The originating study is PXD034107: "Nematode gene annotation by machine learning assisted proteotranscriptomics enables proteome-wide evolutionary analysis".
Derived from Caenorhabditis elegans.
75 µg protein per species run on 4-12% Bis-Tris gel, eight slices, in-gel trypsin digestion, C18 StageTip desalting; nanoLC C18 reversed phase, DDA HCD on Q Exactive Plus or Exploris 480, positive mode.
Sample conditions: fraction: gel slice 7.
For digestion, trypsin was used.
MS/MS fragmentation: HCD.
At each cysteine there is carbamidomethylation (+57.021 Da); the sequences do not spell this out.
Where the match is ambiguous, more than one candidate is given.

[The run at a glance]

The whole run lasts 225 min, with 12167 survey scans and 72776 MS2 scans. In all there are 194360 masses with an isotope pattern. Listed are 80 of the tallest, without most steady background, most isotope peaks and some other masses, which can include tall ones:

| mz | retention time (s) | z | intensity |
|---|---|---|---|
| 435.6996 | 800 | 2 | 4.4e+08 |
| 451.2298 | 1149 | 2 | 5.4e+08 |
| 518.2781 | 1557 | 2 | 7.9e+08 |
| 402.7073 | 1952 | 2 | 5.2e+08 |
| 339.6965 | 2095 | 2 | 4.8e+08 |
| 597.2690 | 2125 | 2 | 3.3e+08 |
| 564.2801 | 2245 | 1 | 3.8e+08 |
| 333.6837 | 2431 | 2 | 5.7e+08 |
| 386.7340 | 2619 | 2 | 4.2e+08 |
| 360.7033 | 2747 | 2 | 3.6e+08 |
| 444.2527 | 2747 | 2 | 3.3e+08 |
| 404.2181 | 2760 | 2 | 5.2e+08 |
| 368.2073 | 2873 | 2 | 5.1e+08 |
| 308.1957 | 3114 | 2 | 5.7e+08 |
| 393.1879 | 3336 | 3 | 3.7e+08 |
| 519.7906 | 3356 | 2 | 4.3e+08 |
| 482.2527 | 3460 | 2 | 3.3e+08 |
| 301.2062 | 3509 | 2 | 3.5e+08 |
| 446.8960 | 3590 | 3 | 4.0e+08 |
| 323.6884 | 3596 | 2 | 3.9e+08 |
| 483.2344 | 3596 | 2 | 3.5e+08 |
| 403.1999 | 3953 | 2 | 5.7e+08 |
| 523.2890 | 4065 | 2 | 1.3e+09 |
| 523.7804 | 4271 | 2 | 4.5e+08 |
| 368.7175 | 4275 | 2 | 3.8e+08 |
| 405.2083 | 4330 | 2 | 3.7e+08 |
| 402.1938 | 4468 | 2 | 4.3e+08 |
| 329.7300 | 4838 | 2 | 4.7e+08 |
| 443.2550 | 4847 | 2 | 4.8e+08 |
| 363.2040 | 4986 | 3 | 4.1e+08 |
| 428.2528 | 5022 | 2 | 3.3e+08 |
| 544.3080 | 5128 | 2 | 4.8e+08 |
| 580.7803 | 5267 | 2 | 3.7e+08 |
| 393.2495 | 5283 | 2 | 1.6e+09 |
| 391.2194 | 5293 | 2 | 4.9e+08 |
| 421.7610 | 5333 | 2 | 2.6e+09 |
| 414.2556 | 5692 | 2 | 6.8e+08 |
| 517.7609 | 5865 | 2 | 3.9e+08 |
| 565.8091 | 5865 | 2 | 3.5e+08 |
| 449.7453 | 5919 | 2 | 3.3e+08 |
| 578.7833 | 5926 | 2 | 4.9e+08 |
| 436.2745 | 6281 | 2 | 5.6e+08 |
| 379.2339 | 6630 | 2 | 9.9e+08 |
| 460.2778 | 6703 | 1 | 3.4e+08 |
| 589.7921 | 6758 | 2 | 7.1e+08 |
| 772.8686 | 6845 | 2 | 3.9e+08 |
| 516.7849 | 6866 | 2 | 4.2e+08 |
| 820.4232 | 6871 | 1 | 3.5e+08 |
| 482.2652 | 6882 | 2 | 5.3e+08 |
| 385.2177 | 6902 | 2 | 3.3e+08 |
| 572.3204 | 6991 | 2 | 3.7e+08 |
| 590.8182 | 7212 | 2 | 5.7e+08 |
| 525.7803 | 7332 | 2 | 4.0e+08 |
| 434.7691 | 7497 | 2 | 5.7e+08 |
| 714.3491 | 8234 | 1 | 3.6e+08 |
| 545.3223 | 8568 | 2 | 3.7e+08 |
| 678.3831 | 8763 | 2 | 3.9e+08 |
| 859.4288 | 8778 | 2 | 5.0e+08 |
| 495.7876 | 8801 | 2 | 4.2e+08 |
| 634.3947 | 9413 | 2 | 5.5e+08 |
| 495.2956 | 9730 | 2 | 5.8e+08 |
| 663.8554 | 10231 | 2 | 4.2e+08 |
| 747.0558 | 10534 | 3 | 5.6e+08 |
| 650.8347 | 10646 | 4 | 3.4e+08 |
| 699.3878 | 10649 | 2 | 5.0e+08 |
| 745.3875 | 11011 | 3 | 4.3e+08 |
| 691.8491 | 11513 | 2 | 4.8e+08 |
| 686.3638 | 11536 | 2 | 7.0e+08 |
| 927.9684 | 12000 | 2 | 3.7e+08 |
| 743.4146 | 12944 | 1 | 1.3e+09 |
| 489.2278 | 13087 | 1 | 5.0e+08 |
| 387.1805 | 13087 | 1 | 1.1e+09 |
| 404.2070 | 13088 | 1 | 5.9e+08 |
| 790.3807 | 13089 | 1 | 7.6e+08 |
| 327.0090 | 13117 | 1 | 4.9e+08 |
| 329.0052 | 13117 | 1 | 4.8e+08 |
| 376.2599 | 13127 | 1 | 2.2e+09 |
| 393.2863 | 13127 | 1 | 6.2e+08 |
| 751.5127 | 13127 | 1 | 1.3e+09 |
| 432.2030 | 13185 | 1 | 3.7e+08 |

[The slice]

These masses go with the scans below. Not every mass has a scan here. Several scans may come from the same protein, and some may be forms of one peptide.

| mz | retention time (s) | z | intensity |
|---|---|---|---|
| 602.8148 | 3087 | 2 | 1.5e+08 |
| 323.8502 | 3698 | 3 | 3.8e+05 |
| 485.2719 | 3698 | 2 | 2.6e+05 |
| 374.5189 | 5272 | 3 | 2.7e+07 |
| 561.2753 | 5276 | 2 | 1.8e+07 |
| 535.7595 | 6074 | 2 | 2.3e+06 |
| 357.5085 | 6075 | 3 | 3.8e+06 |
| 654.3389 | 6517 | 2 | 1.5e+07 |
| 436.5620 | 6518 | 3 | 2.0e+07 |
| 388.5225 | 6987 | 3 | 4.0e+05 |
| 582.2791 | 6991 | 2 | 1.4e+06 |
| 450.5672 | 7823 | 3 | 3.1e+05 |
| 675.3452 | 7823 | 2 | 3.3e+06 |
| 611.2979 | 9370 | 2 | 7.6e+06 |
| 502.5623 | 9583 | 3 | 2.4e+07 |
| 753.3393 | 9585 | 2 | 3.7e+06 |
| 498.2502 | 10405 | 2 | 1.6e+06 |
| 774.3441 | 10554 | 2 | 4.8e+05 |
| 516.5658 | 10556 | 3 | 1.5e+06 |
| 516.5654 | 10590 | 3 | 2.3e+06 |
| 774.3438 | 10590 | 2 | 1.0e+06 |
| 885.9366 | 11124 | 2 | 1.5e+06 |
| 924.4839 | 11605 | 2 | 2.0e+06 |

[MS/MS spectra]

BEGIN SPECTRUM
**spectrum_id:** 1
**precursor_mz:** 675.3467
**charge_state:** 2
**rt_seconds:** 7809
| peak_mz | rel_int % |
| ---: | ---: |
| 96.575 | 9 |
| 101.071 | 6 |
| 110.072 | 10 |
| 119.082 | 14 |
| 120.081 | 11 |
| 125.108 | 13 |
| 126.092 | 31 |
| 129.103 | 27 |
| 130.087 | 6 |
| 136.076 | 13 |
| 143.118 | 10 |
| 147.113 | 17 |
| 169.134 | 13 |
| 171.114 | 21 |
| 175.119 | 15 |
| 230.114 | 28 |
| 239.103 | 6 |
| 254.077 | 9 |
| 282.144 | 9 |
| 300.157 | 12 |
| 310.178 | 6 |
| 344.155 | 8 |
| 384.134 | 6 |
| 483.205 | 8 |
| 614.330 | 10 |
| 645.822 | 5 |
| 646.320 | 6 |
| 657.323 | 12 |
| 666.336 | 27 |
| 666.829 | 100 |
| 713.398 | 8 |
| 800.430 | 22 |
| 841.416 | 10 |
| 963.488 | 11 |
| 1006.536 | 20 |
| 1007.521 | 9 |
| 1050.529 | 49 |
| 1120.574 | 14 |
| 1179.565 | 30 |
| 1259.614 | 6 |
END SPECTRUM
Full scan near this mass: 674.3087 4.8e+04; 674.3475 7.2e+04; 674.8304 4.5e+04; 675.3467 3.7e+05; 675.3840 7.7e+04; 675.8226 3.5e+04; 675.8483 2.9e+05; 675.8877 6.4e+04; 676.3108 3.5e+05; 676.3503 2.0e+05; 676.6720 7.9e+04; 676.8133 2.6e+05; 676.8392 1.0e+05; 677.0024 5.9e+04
Ion assignments: 175.119 -> y1 +R, 614.330 -> y4 +YIY, 713.398 -> y5 +V, 800.430 -> y6 +S, 963.488 -> y7 +Y, 1050.529 -> y8 +S, 1179.565 -> y9 +E, 171.114 -> b1 +(ac)-K, 300.157 -> b2 +E, 282.144 -> b2-H2O, 143.118 -> a1, 666.336 -> precursor-H2O 2+, 666.829 -> precursor-NH3 2+, 136.076 -> imm Y
Proposed sequence: (ac)-KESYSVYIYR
Probability correct: 90%
Could also be: none close
From: Probable histone H2B 3 (his-41, Q27484, Caenorhabditis elegans) (or a close relative)

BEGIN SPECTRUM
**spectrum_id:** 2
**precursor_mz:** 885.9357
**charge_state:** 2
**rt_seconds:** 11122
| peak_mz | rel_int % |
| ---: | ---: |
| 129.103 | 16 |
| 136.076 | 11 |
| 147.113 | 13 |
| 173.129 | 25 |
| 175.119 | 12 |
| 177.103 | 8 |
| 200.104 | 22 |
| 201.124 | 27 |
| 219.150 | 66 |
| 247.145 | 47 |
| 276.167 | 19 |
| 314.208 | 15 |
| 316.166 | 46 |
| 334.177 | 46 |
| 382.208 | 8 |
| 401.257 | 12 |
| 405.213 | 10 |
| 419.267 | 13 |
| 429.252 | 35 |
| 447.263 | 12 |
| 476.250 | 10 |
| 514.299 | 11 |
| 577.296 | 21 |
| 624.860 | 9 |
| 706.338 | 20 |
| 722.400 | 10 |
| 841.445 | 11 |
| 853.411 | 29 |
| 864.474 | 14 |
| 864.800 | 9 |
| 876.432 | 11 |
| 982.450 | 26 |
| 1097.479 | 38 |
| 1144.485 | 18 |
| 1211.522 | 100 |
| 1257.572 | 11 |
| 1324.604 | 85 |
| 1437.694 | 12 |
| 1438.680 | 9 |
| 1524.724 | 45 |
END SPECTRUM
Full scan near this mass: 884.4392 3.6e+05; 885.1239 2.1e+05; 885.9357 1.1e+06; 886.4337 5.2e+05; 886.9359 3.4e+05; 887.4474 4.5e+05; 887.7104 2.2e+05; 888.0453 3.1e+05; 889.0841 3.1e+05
Ion assignments: 147.113 -> y1 +K, 1144.485 -> y10, 1257.572 -> y11 +L, 200.104 -> b2 +AQ, 129.103 -> y1-H2O, 382.208 -> b4-H2O, 876.432 -> precursor-H2O 2+, 136.076 -> imm Y
Proposed sequence: AQLSLLGSEMDYVTDK via the M+1 peak
Probability correct: 70%
Could also be: none close
From: Iron-sulfur cluster assembly 1 homolog, mitochondrial (CELE_Y39B6A.3, A5HWB2, Caenorhabditis elegans), if the peptide is right

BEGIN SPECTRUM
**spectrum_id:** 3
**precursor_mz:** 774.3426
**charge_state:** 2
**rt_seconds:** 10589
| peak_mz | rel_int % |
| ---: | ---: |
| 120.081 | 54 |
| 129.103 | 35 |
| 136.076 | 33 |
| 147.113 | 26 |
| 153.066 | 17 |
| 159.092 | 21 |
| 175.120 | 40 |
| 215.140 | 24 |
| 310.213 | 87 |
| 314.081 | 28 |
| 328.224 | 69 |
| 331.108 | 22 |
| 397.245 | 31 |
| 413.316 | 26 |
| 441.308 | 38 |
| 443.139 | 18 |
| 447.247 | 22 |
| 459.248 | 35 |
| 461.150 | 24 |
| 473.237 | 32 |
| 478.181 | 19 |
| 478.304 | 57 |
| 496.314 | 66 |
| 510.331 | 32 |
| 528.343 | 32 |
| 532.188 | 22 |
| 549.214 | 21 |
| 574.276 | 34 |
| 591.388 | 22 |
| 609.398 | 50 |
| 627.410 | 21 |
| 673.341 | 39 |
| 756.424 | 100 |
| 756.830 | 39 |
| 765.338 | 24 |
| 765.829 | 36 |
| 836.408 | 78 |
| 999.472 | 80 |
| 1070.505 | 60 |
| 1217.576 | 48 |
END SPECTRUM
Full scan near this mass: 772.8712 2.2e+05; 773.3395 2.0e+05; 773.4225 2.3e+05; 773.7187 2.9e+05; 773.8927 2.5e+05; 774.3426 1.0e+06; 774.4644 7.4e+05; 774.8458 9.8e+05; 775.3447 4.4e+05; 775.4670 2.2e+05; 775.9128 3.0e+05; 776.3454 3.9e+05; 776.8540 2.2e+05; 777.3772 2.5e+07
Ion assignments: 175.120 -> y1 +R, 459.248 -> y3 +FH, 574.276 -> y4 +D, 673.341 -> y5 +V, 836.408 -> y6 +Y, 999.472 -> y7 +Y, 1070.505 -> y8 +A, 1217.576 -> y9 +F, 331.108 -> b2 +(ac)-QC, 478.181 -> b3 +F, 549.214 -> b4 +A, 314.081 -> b2-NH3, 461.150 -> b3-NH3, 532.188 -> b4-NH3, 765.338 -> precursor-H2O 2+, 765.829 -> precursor-NH3 2+, 120.081 -> imm F, 136.076 -> imm Y
Proposed sequence: (ac)-QCFAYYVDFHR
Probability correct: 70%
Could also be: none close
From: Cytochrome oxidase c subunit VIb (cox-6b, Q9BL34, Caenorhabditis elegans), if the peptide is right

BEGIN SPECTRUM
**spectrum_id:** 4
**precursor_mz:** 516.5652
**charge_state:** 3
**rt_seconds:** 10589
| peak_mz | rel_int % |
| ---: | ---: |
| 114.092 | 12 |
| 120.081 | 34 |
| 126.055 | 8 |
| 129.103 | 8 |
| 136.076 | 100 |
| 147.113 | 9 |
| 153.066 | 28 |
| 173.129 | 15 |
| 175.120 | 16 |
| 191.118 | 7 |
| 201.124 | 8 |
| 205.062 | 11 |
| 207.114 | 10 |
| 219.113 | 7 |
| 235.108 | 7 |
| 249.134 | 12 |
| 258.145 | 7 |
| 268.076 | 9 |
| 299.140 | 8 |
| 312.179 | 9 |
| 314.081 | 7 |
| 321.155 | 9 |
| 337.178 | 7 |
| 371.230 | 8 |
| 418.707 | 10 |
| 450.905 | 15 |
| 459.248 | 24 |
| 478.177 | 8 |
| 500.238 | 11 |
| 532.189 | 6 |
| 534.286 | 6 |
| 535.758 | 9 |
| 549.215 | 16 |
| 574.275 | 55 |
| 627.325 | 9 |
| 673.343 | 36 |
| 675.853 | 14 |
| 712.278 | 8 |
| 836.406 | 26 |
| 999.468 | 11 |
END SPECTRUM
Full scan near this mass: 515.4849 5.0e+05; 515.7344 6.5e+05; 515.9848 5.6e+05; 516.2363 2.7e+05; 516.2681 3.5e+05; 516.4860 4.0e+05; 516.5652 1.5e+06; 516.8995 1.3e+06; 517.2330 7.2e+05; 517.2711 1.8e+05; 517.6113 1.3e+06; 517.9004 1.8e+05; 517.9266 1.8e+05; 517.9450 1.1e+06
Ion assignments: 175.120 -> y1 +R, 312.179 -> y2 +H, 459.248 -> y3 +F, 574.275 -> y4 +D, 673.343 -> y5 +V, 337.178 -> y5 2+, 836.406 -> y6 +Y, 418.707 -> y6 2+, 999.468 -> y7 +Y, 500.238 -> y7 2+, 535.758 -> y8 2+ +A, 478.177 -> b3 +(ac)-QCF, 549.215 -> b4 +A, 712.278 -> b5 +Y, 314.081 -> b2-NH3, 532.189 -> b4-NH3, 191.118 -> int. FA-CO, 207.114 -> int. AY-CO, 219.113 -> int. FA, 235.108 -> int. AY, 120.081 -> imm F, 136.076 -> imm Y
Proposed sequence: (ac)-QCFAYYVDFHR
Probability correct: 90%
Could also be: none close
From: Cytochrome oxidase c subunit VIb (cox-6b, Q9BL34, Caenorhabditis elegans)

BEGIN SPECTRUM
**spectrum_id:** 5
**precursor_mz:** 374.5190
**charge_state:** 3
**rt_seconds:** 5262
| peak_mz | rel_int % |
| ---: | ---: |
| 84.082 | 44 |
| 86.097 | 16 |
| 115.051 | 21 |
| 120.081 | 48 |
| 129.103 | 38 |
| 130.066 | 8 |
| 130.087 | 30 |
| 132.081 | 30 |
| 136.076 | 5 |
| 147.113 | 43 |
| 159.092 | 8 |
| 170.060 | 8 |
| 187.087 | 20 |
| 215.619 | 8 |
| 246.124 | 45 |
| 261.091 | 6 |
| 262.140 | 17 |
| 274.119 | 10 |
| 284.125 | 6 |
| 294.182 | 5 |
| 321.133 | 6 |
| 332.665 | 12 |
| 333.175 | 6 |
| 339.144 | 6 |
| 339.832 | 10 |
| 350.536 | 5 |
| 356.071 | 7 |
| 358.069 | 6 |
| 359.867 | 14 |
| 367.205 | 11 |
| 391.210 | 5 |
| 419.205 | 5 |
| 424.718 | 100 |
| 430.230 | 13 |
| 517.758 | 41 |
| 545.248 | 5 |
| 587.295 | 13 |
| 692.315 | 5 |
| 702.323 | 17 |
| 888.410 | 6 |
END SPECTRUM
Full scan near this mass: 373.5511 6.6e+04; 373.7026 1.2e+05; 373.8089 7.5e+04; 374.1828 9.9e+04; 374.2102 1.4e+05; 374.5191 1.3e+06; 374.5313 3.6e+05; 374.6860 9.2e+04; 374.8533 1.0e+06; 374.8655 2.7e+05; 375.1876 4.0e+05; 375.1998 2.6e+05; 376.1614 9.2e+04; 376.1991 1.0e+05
Ion assignments: 147.113 -> y1 +K, 262.140 -> y2 +D, 333.175 -> y3 +A, 430.230 -> y4 +P, 215.619 -> y4 2+, 367.205 -> y6 2+ +RF, 424.718 -> y7 2+ +D, 517.758 -> y8 2+ +W, 274.119 -> b2 +SW, 545.248 -> b4 +DR, 692.315 -> b5 +F, 129.103 -> y1-H2O, 130.087 -> y1-NH3, 246.124 -> a2, 284.125 -> int. PAD, 419.205 -> int. DRF, 84.082 -> imm K-NH3, 120.081 -> imm F, 159.092 -> imm W
Proposed sequence: SWDRFPADK
Probability correct: 99%
Could also be: none close
From: Acyl carrier protein (ndab-2, Q20122, Caenorhabditis elegans)

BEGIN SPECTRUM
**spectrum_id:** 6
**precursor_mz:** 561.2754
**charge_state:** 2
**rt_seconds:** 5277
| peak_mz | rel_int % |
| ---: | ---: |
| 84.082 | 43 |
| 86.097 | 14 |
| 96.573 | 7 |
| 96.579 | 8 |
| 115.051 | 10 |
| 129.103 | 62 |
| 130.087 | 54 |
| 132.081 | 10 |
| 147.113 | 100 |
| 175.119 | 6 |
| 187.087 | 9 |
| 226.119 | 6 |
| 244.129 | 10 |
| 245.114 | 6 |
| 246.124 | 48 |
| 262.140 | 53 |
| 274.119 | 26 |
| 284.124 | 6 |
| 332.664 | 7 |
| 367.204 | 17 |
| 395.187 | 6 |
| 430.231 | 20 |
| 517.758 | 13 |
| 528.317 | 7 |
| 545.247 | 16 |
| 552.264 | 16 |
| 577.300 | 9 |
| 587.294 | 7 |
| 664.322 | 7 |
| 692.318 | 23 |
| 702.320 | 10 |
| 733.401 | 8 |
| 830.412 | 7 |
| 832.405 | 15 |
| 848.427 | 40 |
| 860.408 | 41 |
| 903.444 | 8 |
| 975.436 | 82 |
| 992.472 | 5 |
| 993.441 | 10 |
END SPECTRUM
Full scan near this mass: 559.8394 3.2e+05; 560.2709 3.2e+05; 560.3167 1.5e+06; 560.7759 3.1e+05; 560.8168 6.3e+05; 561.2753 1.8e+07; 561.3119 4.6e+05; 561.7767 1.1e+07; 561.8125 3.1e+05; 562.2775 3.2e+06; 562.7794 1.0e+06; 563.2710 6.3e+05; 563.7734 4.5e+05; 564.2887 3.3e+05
The same neutral mass as scan 5, at another charge and at about the same time. The peaks in common include scan 5's b2, b4, b5, y1, y2, y4, y6 2+ and y8 2+.
Ion assignments: 147.113 -> y1 +K, 262.140 -> y2 +D, 430.231 -> y4 +PA, 577.300 -> y5 +F, 733.401 -> y6 +R, 367.204 -> y6 2+, 848.427 -> y7 +D, 517.758 -> y8 2+ +W, 274.119 -> b2 +SW, 545.247 -> b4 +DR, 692.318 -> b5 +F, 395.187 -> b6 2+ +P, 860.408 -> b7 +A, 975.436 -> b8 +D, 129.103 -> y1-H2O, 130.087 -> y1-NH3, 244.129 -> y2-H2O, 245.114 -> y2-NH3, 830.412 -> y7-H2O, 246.124 -> a2, 664.322 -> a5, 552.264 -> precursor-H2O 2+, 284.124 -> int. PAD, 84.082 -> imm K-NH3
Proposed sequence: SWDRFPADK
Probability correct: 99%
Could also be: none close
From: Acyl carrier protein (ndab-2, Q20122, Caenorhabditis elegans)

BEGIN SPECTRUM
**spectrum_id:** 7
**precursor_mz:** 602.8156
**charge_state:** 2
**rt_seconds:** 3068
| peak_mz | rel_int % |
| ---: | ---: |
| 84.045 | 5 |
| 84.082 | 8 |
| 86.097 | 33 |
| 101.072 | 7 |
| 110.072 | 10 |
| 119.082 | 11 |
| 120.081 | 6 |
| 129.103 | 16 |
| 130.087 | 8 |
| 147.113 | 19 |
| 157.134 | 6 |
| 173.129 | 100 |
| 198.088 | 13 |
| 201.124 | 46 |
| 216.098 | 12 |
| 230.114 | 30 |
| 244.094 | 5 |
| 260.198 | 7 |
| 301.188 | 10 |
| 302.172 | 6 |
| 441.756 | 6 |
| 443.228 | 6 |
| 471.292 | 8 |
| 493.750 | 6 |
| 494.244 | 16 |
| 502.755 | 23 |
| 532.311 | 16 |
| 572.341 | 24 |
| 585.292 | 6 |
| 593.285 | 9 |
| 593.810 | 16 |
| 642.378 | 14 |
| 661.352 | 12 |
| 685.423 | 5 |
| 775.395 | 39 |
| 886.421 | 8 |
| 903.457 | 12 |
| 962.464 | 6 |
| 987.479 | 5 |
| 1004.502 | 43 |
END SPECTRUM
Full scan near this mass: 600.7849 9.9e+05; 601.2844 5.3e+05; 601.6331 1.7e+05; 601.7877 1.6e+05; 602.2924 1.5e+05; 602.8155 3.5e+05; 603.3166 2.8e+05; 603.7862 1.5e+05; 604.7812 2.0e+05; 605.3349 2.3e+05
Ion assignments: 147.113 -> y1 +K, 260.198 -> y2 +L, 532.311 -> y5 +GSQ, 661.352 -> y6 +E, 775.395 -> y7 +N, 903.457 -> y8 +Q, 1004.502 -> y9 +T, 502.755 -> y9 2+, 201.124 -> b2 +SI, 302.172 -> b3 +T, 129.103 -> y1-H2O, 130.087 -> y1-NH3, 886.421 -> y8-NH3, 443.228 -> y8-H2O 2+, 987.479 -> y9-NH3, 493.750 -> y9-H2O 2+, 494.244 -> y9-NH3 2+, 173.129 -> a2, 593.810 -> precursor-H2O 2+, 198.088 -> int. SQ-H2O, 216.098 -> int. SQ, 230.114 -> int. TQ, 244.094 -> int. NE, 84.045 -> imm E-H2O, 84.082 -> imm K-NH3, 86.097 -> imm L/I, 101.072 -> imm Q
Proposed sequence: SITQNEGSQLK
Probability correct: 99%
Could also be: none close
From: Small nuclear ribonucleoprotein associated homolog 13 (snu-13, Q21568, Caenorhabditis elegans)

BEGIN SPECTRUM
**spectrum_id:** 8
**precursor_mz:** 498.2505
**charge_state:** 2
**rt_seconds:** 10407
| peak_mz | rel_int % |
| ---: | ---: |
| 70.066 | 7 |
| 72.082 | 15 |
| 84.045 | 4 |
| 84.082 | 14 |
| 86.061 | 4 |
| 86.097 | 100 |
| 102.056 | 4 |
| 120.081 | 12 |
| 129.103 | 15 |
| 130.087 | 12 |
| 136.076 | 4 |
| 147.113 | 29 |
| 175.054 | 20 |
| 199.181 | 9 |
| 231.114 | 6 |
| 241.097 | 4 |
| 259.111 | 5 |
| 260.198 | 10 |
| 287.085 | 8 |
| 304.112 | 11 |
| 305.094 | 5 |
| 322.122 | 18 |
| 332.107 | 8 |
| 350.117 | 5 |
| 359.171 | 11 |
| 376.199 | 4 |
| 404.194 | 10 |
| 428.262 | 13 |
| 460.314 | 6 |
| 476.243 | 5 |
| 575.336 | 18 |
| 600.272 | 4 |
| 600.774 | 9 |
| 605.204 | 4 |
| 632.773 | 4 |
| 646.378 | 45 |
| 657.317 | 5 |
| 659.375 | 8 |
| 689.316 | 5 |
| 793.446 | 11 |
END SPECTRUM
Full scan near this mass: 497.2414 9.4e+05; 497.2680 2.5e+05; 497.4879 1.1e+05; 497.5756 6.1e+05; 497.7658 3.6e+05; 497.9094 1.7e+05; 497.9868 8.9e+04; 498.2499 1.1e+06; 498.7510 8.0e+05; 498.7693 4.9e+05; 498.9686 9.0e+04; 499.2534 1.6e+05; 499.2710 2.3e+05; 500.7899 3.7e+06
Ion assignments: 147.113 -> y1 +K, 260.198 -> y2 +L, 460.314 -> y4 +SL, 575.336 -> y5 +D, 646.378 -> y6 +A, 793.446 -> y7 +F, 350.117 -> b2 +(ac)-CF, 129.103 -> y1-H2O, 130.087 -> y1-NH3, 332.107 -> b2-H2O, 605.204 -> b5-H2O, 175.054 -> a1, 322.122 -> a2, 84.082 -> imm K-NH3, 86.097 -> imm L/I, 120.081 -> imm F
Proposed sequence: (ac)-CFADSLLK
Probability correct: 90%
Could also be: none close
From: MICOS complex subunit Mic10 (F54A3.5, Q9N4K0, Caenorhabditis elegans)

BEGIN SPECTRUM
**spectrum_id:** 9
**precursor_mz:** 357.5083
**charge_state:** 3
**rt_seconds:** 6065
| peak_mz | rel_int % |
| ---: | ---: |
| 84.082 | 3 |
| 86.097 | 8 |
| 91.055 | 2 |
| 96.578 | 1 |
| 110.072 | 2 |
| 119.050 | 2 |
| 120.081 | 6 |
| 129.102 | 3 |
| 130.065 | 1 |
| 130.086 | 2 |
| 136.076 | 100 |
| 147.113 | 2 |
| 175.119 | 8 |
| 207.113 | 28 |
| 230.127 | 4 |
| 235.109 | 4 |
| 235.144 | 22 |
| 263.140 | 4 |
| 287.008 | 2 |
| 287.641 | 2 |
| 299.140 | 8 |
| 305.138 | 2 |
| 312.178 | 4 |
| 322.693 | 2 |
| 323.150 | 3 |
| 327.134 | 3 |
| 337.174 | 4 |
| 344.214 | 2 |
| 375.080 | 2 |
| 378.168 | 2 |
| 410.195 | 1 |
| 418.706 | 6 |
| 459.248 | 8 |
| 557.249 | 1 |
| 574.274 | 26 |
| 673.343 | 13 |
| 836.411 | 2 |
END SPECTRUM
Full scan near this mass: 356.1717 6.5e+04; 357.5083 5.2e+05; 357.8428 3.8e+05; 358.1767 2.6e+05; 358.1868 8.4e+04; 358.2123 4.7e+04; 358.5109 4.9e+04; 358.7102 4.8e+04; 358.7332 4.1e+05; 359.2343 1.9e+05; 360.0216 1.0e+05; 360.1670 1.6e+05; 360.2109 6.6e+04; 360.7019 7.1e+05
Against scan 4, the neutral mass is about 477.17 Da lighter. The peaks in common include scan 4's y1, y2, y3, y4, y5, y5 2+, y6 and y6 2+. Moved by the same mass: scan 4's b5 to 235.109 (b2 here).
Ion assignments: 175.119 -> y1 +R, 312.178 -> y2 +H, 459.248 -> y3 +F, 230.127 -> y3 2+, 574.274 -> y4 +D, 287.641 -> y4 2+, 673.343 -> y5 +V, 337.174 -> y5 2+, 836.411 -> y6 +Y, 418.706 -> y6 2+, 235.109 -> b2 +AY, 557.249 -> y4-NH3, 410.195 -> y6-NH3 2+, 207.113 -> a2, 235.144 -> int. YV-CO, 263.140 -> int. YV, 299.140 -> int. YY-CO, 327.134 -> int. YY, 378.168 -> int. YVD, 110.072 -> imm H, 120.081 -> imm F, 136.076 -> imm Y
Proposed sequence: AYYVDFHR
Probability correct: 99%
Could also be: none close
From: Cytochrome oxidase c subunit VIb (cox-6b, Q9BL34, Caenorhabditis elegans)

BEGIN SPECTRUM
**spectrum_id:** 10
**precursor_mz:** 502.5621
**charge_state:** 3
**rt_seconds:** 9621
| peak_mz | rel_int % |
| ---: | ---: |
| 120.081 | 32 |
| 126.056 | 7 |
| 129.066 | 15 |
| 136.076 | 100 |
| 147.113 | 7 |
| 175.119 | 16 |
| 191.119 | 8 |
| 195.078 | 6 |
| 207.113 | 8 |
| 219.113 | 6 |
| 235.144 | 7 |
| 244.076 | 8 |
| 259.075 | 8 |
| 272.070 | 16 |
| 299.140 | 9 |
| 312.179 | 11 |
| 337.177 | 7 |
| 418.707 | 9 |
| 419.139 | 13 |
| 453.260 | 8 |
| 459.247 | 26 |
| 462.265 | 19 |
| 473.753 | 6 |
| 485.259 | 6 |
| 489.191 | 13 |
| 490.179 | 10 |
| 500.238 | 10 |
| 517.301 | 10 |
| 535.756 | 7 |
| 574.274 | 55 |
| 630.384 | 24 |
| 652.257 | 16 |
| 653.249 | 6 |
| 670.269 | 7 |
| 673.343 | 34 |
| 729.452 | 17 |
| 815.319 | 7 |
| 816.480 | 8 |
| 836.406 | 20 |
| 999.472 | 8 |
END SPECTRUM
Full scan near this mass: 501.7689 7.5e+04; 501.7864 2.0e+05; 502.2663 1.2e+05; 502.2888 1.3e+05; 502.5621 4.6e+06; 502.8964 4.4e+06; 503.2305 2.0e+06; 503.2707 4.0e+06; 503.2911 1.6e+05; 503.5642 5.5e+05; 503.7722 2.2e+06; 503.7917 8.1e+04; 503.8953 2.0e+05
Against scan 4, the neutral mass is about 42.01 Da lighter. Recurring here: that scan's y4, y5, y5 2+, y6, y6 2+, y7, y7 2+ and y8 2+. Moved by the same mass: scan 4's b5 to 670.269.
Ion assignments: 175.119 -> y1 +R, 312.179 -> y2 +H, 459.247 -> y3 +F, 574.274 -> y4 +D, 673.343 -> y5 +V, 337.177 -> y5 2+, 836.406 -> y6 +Y, 418.707 -> y6 2+, 999.472 -> y7 +Y, 500.238 -> y7 2+, 535.756 -> y8 2+ +A, 670.269 -> b5, 272.070 -> b2-NH3, 419.139 -> b3-NH3, 489.191 -> b4-H2O, 490.179 -> b4-NH3, 652.257 -> b5-H2O, 815.319 -> b6-H2O, 191.119 -> int. FA-CO, 219.113 -> int. FA, 120.081 -> imm F, 136.076 -> imm Y
Proposed sequence: QCFAYYVDFHR
Probability correct: 99%
Could also be: none close
From: Cytochrome oxidase c subunit VIb (cox-6b, Q9BL34, Caenorhabditis elegans)

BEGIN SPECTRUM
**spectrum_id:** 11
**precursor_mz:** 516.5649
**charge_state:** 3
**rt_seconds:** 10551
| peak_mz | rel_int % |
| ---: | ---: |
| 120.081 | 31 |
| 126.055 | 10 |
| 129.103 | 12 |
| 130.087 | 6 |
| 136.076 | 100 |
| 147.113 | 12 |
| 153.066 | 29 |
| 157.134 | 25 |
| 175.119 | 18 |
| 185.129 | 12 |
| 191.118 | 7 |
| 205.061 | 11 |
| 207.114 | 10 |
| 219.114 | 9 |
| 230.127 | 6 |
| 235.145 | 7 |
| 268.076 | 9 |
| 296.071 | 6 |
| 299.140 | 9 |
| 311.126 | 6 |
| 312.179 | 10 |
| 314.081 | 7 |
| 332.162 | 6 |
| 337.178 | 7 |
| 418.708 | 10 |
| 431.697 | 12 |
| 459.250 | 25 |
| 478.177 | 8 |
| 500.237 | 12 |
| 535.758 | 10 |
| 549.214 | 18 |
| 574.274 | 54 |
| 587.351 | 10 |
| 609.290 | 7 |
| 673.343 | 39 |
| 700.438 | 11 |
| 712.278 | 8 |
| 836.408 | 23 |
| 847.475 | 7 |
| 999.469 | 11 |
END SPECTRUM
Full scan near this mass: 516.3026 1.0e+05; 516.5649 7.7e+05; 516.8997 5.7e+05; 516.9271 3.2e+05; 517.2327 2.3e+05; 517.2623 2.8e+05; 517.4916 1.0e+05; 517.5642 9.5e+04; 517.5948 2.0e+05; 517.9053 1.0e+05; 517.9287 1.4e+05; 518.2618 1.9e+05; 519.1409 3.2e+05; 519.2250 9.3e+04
Same precursor as scan 4. Shared peaks include that scan's y4, y5, y5 2+, y6, y6 2+, y7, y7 2+ and y8 2+.
Ion assignments: 175.119 -> y1 +R, 312.179 -> y2 +H, 459.250 -> y3 +F, 230.127 -> y3 2+, 574.274 -> y4 +D, 673.343 -> y5 +V, 337.178 -> y5 2+, 836.408 -> y6 +Y, 418.708 -> y6 2+, 999.469 -> y7 +Y, 500.237 -> y7 2+, 535.758 -> y8 2+ +A, 609.290 -> y9 2+ +F, 478.177 -> b3 +(ac)-QCF, 549.214 -> b4 +A, 712.278 -> b5 +Y, 314.081 -> b2-NH3, 191.118 -> int. FA-CO, 219.114 -> int. FA, 120.081 -> imm F, 136.076 -> imm Y
Proposed sequence: (ac)-QCFAYYVDFHR
Probability correct: 90%
Could also be: none close
From: Cytochrome oxidase c subunit VIb (cox-6b, Q9BL34, Caenorhabditis elegans)

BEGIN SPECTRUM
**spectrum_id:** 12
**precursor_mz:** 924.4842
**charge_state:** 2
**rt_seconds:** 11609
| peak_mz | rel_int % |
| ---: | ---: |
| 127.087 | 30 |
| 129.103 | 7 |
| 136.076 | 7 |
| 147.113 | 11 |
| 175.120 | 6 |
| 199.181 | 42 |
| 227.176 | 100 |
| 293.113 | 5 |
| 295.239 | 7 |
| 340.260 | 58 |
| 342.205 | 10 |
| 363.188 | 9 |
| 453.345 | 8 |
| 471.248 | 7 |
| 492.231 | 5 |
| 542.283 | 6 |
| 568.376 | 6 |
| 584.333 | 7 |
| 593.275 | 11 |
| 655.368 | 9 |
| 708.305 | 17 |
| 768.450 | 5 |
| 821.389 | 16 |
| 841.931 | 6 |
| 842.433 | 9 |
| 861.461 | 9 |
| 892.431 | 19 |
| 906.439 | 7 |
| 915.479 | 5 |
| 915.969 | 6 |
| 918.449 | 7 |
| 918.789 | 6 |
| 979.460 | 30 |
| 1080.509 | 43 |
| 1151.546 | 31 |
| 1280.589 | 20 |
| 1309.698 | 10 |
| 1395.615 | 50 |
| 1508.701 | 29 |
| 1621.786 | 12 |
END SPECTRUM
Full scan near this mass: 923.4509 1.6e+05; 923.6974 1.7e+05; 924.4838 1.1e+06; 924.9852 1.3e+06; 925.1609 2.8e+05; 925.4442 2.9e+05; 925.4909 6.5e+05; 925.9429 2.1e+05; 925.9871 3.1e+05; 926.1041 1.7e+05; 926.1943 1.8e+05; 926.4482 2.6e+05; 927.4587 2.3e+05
Ion assignments: 147.113 -> y1 +K, 363.188 -> y3 +SE, 492.231 -> y4 +E, 593.275 -> y5 +T, 708.305 -> y6 +D, 821.389 -> y7 +L, 892.431 -> y8 +A, 979.460 -> y9 +S, 1080.509 -> y10 +T, 1151.546 -> y11 +A, 1280.589 -> y12 +E, 1395.615 -> y13 +D, 1508.701 -> y14 +L, 1621.786 -> y15 +L, 227.176 -> b2 +IL, 340.260 -> b3 +L, 453.345 -> b4 +L, 568.376 -> b5 +D, 768.450 -> b7 +EA, 129.103 -> y1-H2O, 199.181 -> a2, 915.479 -> precursor-H2O 2+, 915.969 -> precursor-NH3 2+, 342.205 -> int. LLD, 471.248 -> int. LLDE
Proposed sequence: ILLLDEATSALDTESEK
Probability correct: 98%
Could also be: none close
From: Multidrug resistance protein pgp-1 (pgp-1, P34712, Caenorhabditis elegans) (or a close relative)

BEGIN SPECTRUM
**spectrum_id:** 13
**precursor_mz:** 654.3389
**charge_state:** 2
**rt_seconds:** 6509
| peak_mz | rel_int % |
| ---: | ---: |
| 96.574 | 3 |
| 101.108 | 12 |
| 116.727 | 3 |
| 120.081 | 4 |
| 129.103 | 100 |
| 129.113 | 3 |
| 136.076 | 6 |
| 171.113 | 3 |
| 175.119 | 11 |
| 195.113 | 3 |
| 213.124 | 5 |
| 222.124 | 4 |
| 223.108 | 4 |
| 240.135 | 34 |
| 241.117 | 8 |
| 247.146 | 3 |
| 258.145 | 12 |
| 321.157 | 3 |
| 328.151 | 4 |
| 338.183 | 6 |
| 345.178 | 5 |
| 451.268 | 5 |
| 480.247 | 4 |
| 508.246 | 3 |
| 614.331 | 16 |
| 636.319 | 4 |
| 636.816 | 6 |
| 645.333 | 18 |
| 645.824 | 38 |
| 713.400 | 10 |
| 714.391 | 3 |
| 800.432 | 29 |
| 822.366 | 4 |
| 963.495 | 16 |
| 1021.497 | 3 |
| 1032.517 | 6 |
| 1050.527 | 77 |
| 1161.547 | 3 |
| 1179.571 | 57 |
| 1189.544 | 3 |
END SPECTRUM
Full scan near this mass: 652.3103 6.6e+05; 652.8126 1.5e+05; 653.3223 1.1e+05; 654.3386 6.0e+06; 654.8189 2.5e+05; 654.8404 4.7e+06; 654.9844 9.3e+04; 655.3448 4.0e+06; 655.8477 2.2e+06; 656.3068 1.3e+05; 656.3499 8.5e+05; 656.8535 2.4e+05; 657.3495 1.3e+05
Against scan 1, this peptide measures about 42.02 Da lighter. Shared peaks include that scan's y1, y4, y5, y6, y7, y8 and y9. Shifted by that mass: that scan's b2 to 258.145.
Ion assignments: 175.119 -> y1 +R, 338.183 -> y2 +Y, 451.268 -> y3 +I, 614.331 -> y4 +Y, 713.400 -> y5 +V, 800.432 -> y6 +S, 963.495 -> y7 +Y, 1050.527 -> y8 +S, 1179.571 -> y9 +E, 258.145 -> b2 +KE, 345.178 -> b3 +S, 508.246 -> b4 +Y, 321.157 -> y2-NH3, 1032.517 -> y8-H2O, 240.135 -> b2-H2O, 241.117 -> b2-NH3, 328.151 -> b3-NH3, 101.108 -> a1, 480.247 -> a4, 645.333 -> precursor-H2O 2+, 645.824 -> precursor-NH3 2+, 129.113 -> imm R, 136.076 -> imm Y
Proposed sequence: KESYSVYIYR
Probability correct: 99%
Could also be: none close
From: Probable histone H2B 3 (his-41, Q27484, Caenorhabditis elegans) (or a close relative)

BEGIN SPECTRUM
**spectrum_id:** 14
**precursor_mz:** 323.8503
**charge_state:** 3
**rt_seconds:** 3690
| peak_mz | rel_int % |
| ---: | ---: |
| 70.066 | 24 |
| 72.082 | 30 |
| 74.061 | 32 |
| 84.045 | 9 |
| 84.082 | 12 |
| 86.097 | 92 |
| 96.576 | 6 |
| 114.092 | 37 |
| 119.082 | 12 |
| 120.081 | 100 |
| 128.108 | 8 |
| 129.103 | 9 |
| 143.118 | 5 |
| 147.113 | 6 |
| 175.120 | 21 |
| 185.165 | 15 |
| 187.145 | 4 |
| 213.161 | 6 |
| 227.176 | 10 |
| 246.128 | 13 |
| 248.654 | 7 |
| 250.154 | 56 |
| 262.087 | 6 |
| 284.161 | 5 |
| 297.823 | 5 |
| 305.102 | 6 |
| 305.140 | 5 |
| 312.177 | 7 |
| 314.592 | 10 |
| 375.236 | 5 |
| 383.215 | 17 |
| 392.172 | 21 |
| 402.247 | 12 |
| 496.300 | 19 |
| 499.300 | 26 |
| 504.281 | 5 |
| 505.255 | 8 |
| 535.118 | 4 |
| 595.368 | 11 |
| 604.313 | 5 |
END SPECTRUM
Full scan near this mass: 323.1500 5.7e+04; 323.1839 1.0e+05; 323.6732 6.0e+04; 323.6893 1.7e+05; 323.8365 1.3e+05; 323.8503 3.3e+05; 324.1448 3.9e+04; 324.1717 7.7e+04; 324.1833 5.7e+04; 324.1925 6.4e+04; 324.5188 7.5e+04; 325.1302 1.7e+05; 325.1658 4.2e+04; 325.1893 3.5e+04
Ion assignments: 175.120 -> y1 +R, 312.177 -> y2 +H, 383.215 -> y3 +A, 496.300 -> y4 +I, 248.654 -> y4 2+, 595.368 -> y5 +V, 262.087 -> b2 +TC, 74.061 -> a1, 72.082 -> imm V, 86.097 -> imm L/I
Proposed sequence: TCIVIAHR
Probability correct: 98%
Could also be: none close
From: Multidrug resistance protein pgp-1 (pgp-1, P34712, Caenorhabditis elegans)

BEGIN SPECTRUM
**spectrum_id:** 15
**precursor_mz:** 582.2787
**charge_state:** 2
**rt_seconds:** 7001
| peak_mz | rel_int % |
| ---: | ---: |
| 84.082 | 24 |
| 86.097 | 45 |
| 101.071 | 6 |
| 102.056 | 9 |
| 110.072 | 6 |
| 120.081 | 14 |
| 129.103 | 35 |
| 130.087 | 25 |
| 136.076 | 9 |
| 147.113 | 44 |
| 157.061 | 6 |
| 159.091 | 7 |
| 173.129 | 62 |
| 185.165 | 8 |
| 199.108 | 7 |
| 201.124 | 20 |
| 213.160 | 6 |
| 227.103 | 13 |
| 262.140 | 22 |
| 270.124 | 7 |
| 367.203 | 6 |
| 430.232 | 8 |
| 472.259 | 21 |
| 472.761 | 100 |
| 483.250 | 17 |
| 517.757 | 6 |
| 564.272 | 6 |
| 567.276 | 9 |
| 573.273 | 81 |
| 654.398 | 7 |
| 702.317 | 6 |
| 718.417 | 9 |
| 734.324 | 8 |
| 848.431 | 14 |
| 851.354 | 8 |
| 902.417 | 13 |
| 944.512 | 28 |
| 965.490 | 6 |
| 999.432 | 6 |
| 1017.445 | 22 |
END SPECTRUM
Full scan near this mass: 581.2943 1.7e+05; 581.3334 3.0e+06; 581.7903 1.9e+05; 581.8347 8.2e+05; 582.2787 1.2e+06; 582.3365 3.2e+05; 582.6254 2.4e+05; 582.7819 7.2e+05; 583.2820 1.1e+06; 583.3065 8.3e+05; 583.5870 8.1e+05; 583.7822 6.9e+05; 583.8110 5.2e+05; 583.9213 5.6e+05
Against scan 6, this peptide measures about 42.01 Da heavier. Shared peaks include that scan's y1, y2, y4, y6 2+, y7 and y8 2+. Moved by the same mass: that scan's b5 to 734.324, b7 to 902.417, b8 to 1017.445.
Ion assignments: 147.113 -> y1 +K, 262.140 -> y2 +D, 430.232 -> y4 +PA, 367.203 -> y6 2+ +RF, 848.431 -> y7 +D, 517.757 -> y8 2+ +W, 734.324 -> b5, 902.417 -> b7 +PA, 1017.445 -> b8 +D, 129.103 -> y1-H2O, 130.087 -> y1-NH3, 999.432 -> b8-H2O, 102.056 -> a1, 573.273 -> precursor-H2O 2+, 84.082 -> imm K-NH3, 120.081 -> imm F, 159.091 -> imm W
Proposed sequence: (ac)-SWDRFPADK
Probability correct: 85%
Could also be: none close
From: Acyl carrier protein (ndab-2, Q20122, Caenorhabditis elegans)

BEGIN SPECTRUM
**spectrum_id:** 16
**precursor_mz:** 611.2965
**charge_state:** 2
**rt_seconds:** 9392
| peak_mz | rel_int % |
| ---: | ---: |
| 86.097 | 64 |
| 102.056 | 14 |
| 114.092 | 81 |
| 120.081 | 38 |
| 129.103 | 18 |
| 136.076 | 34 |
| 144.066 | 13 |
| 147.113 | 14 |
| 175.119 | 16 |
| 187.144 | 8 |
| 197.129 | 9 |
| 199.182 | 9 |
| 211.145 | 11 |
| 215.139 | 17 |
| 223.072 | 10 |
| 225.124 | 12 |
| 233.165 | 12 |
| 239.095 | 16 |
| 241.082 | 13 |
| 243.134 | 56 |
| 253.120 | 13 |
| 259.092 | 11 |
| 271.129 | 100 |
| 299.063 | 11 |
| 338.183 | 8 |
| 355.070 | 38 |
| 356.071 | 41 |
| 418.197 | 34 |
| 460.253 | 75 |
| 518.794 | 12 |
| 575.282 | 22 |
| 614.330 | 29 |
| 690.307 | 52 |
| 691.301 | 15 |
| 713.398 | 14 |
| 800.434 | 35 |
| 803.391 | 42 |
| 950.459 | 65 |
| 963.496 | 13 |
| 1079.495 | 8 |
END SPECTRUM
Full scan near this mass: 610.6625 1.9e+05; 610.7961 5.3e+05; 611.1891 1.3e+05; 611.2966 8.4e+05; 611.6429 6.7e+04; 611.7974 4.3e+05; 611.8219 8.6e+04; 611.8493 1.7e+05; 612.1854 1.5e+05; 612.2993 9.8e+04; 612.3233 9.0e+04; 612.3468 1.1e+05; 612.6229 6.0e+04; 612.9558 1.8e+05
Against scan 1, the neutral mass is about 128.10 Da lighter. Shared peaks include that scan's y1, y4, y5, y6 and y7.
Ion assignments: 175.119 -> y1 +R, 338.183 -> y2 +Y, 614.330 -> y4 +YI, 713.398 -> y5 +V, 800.434 -> y6 +S, 963.496 -> y7 +Y, 259.092 -> b2 +(ac)-ES, 241.082 -> b2-H2O, 144.066 -> a1, 86.097 -> imm L/I, 102.056 -> imm E, 136.076 -> imm Y
Proposed sequence: (ac)-ESYSVYIYR
Probability correct: 55%
Could also be: none close
From: Probable histone H2B 3 (his-41, Q27484, Caenorhabditis elegans) (or a close relative), if the peptide is right

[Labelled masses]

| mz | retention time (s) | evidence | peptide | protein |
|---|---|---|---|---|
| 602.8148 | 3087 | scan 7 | SITQNEGSQLK | snu-13 |
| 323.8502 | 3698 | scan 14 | TCIVIAHR | pgp-1 |
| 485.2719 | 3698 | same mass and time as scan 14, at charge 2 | TCIVIAHR | pgp-1 |
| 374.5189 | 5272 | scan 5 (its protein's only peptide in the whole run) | SWDRFPADK | ndab-2 (rests on one peptide) |
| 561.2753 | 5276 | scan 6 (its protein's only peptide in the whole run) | SWDRFPADK | ndab-2 (rests on one peptide) |
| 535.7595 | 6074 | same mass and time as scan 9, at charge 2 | AYYVDFHR | cox-6b |
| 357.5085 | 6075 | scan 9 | AYYVDFHR | cox-6b |
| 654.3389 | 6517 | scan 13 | KESYSVYIYR | his-41 (or a close relative) |
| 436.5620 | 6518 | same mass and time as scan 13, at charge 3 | KESYSVYIYR | his-41 (or a close relative) |
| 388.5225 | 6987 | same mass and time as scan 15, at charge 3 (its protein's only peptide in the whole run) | (ac)-SWDRFPADK | ndab-2 (rests on one peptide) |
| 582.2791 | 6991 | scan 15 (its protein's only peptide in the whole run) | (ac)-SWDRFPADK | ndab-2 (rests on one peptide) |
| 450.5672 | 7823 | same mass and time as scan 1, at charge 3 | (ac)-KESYSVYIYR | his-41 (or a close relative) |
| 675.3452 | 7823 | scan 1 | (ac)-KESYSVYIYR | his-41 (or a close relative) |
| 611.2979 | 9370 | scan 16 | (ac)-ESYSVYIYR (uncertain) | his-41 (or a close relative), if the peptide is right |
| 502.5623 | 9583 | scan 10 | QCFAYYVDFHR | cox-6b |
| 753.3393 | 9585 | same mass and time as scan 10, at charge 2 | QCFAYYVDFHR | cox-6b |
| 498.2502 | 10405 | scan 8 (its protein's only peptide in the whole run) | (ac)-CFADSLLK | F54A3.5 (rests on one peptide) |
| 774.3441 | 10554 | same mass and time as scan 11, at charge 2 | (ac)-QCFAYYVDFHR | cox-6b |
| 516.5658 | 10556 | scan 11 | (ac)-QCFAYYVDFHR | cox-6b |
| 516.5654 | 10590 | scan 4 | (ac)-QCFAYYVDFHR | cox-6b |
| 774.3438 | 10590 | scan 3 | (ac)-QCFAYYVDFHR (uncertain) | cox-6b, if the peptide is right |
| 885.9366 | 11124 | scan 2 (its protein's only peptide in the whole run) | AQLSLLGSEMDYVTDK via the M+1 peak (uncertain) | Iron-sulfur cluster assembly 1 homolog, mitochondrial (A5HWB2), if the peptide is right (rests on one peptide) |
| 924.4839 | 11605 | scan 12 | ILLLDEATSALDTESEK | pgp-1 (or a close relative) |

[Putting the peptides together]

- Scans 4, 9, 10 and 11: 2 peptides of Cytochrome oxidase c subunit VIb (cox-6b, Q9BL34, Caenorhabditis elegans). These scans cover residues 65-75 of its 121 residues. Scan 3 may belong here too.
- Scans 12 and 14: 2 peptides of Multidrug resistance protein pgp-1 (pgp-1, P34712, Caenorhabditis elegans). These scans cover residues 1238-1254 and 1268-1275 of its 1321 residues. 1 of the peptides could also come from a close relative.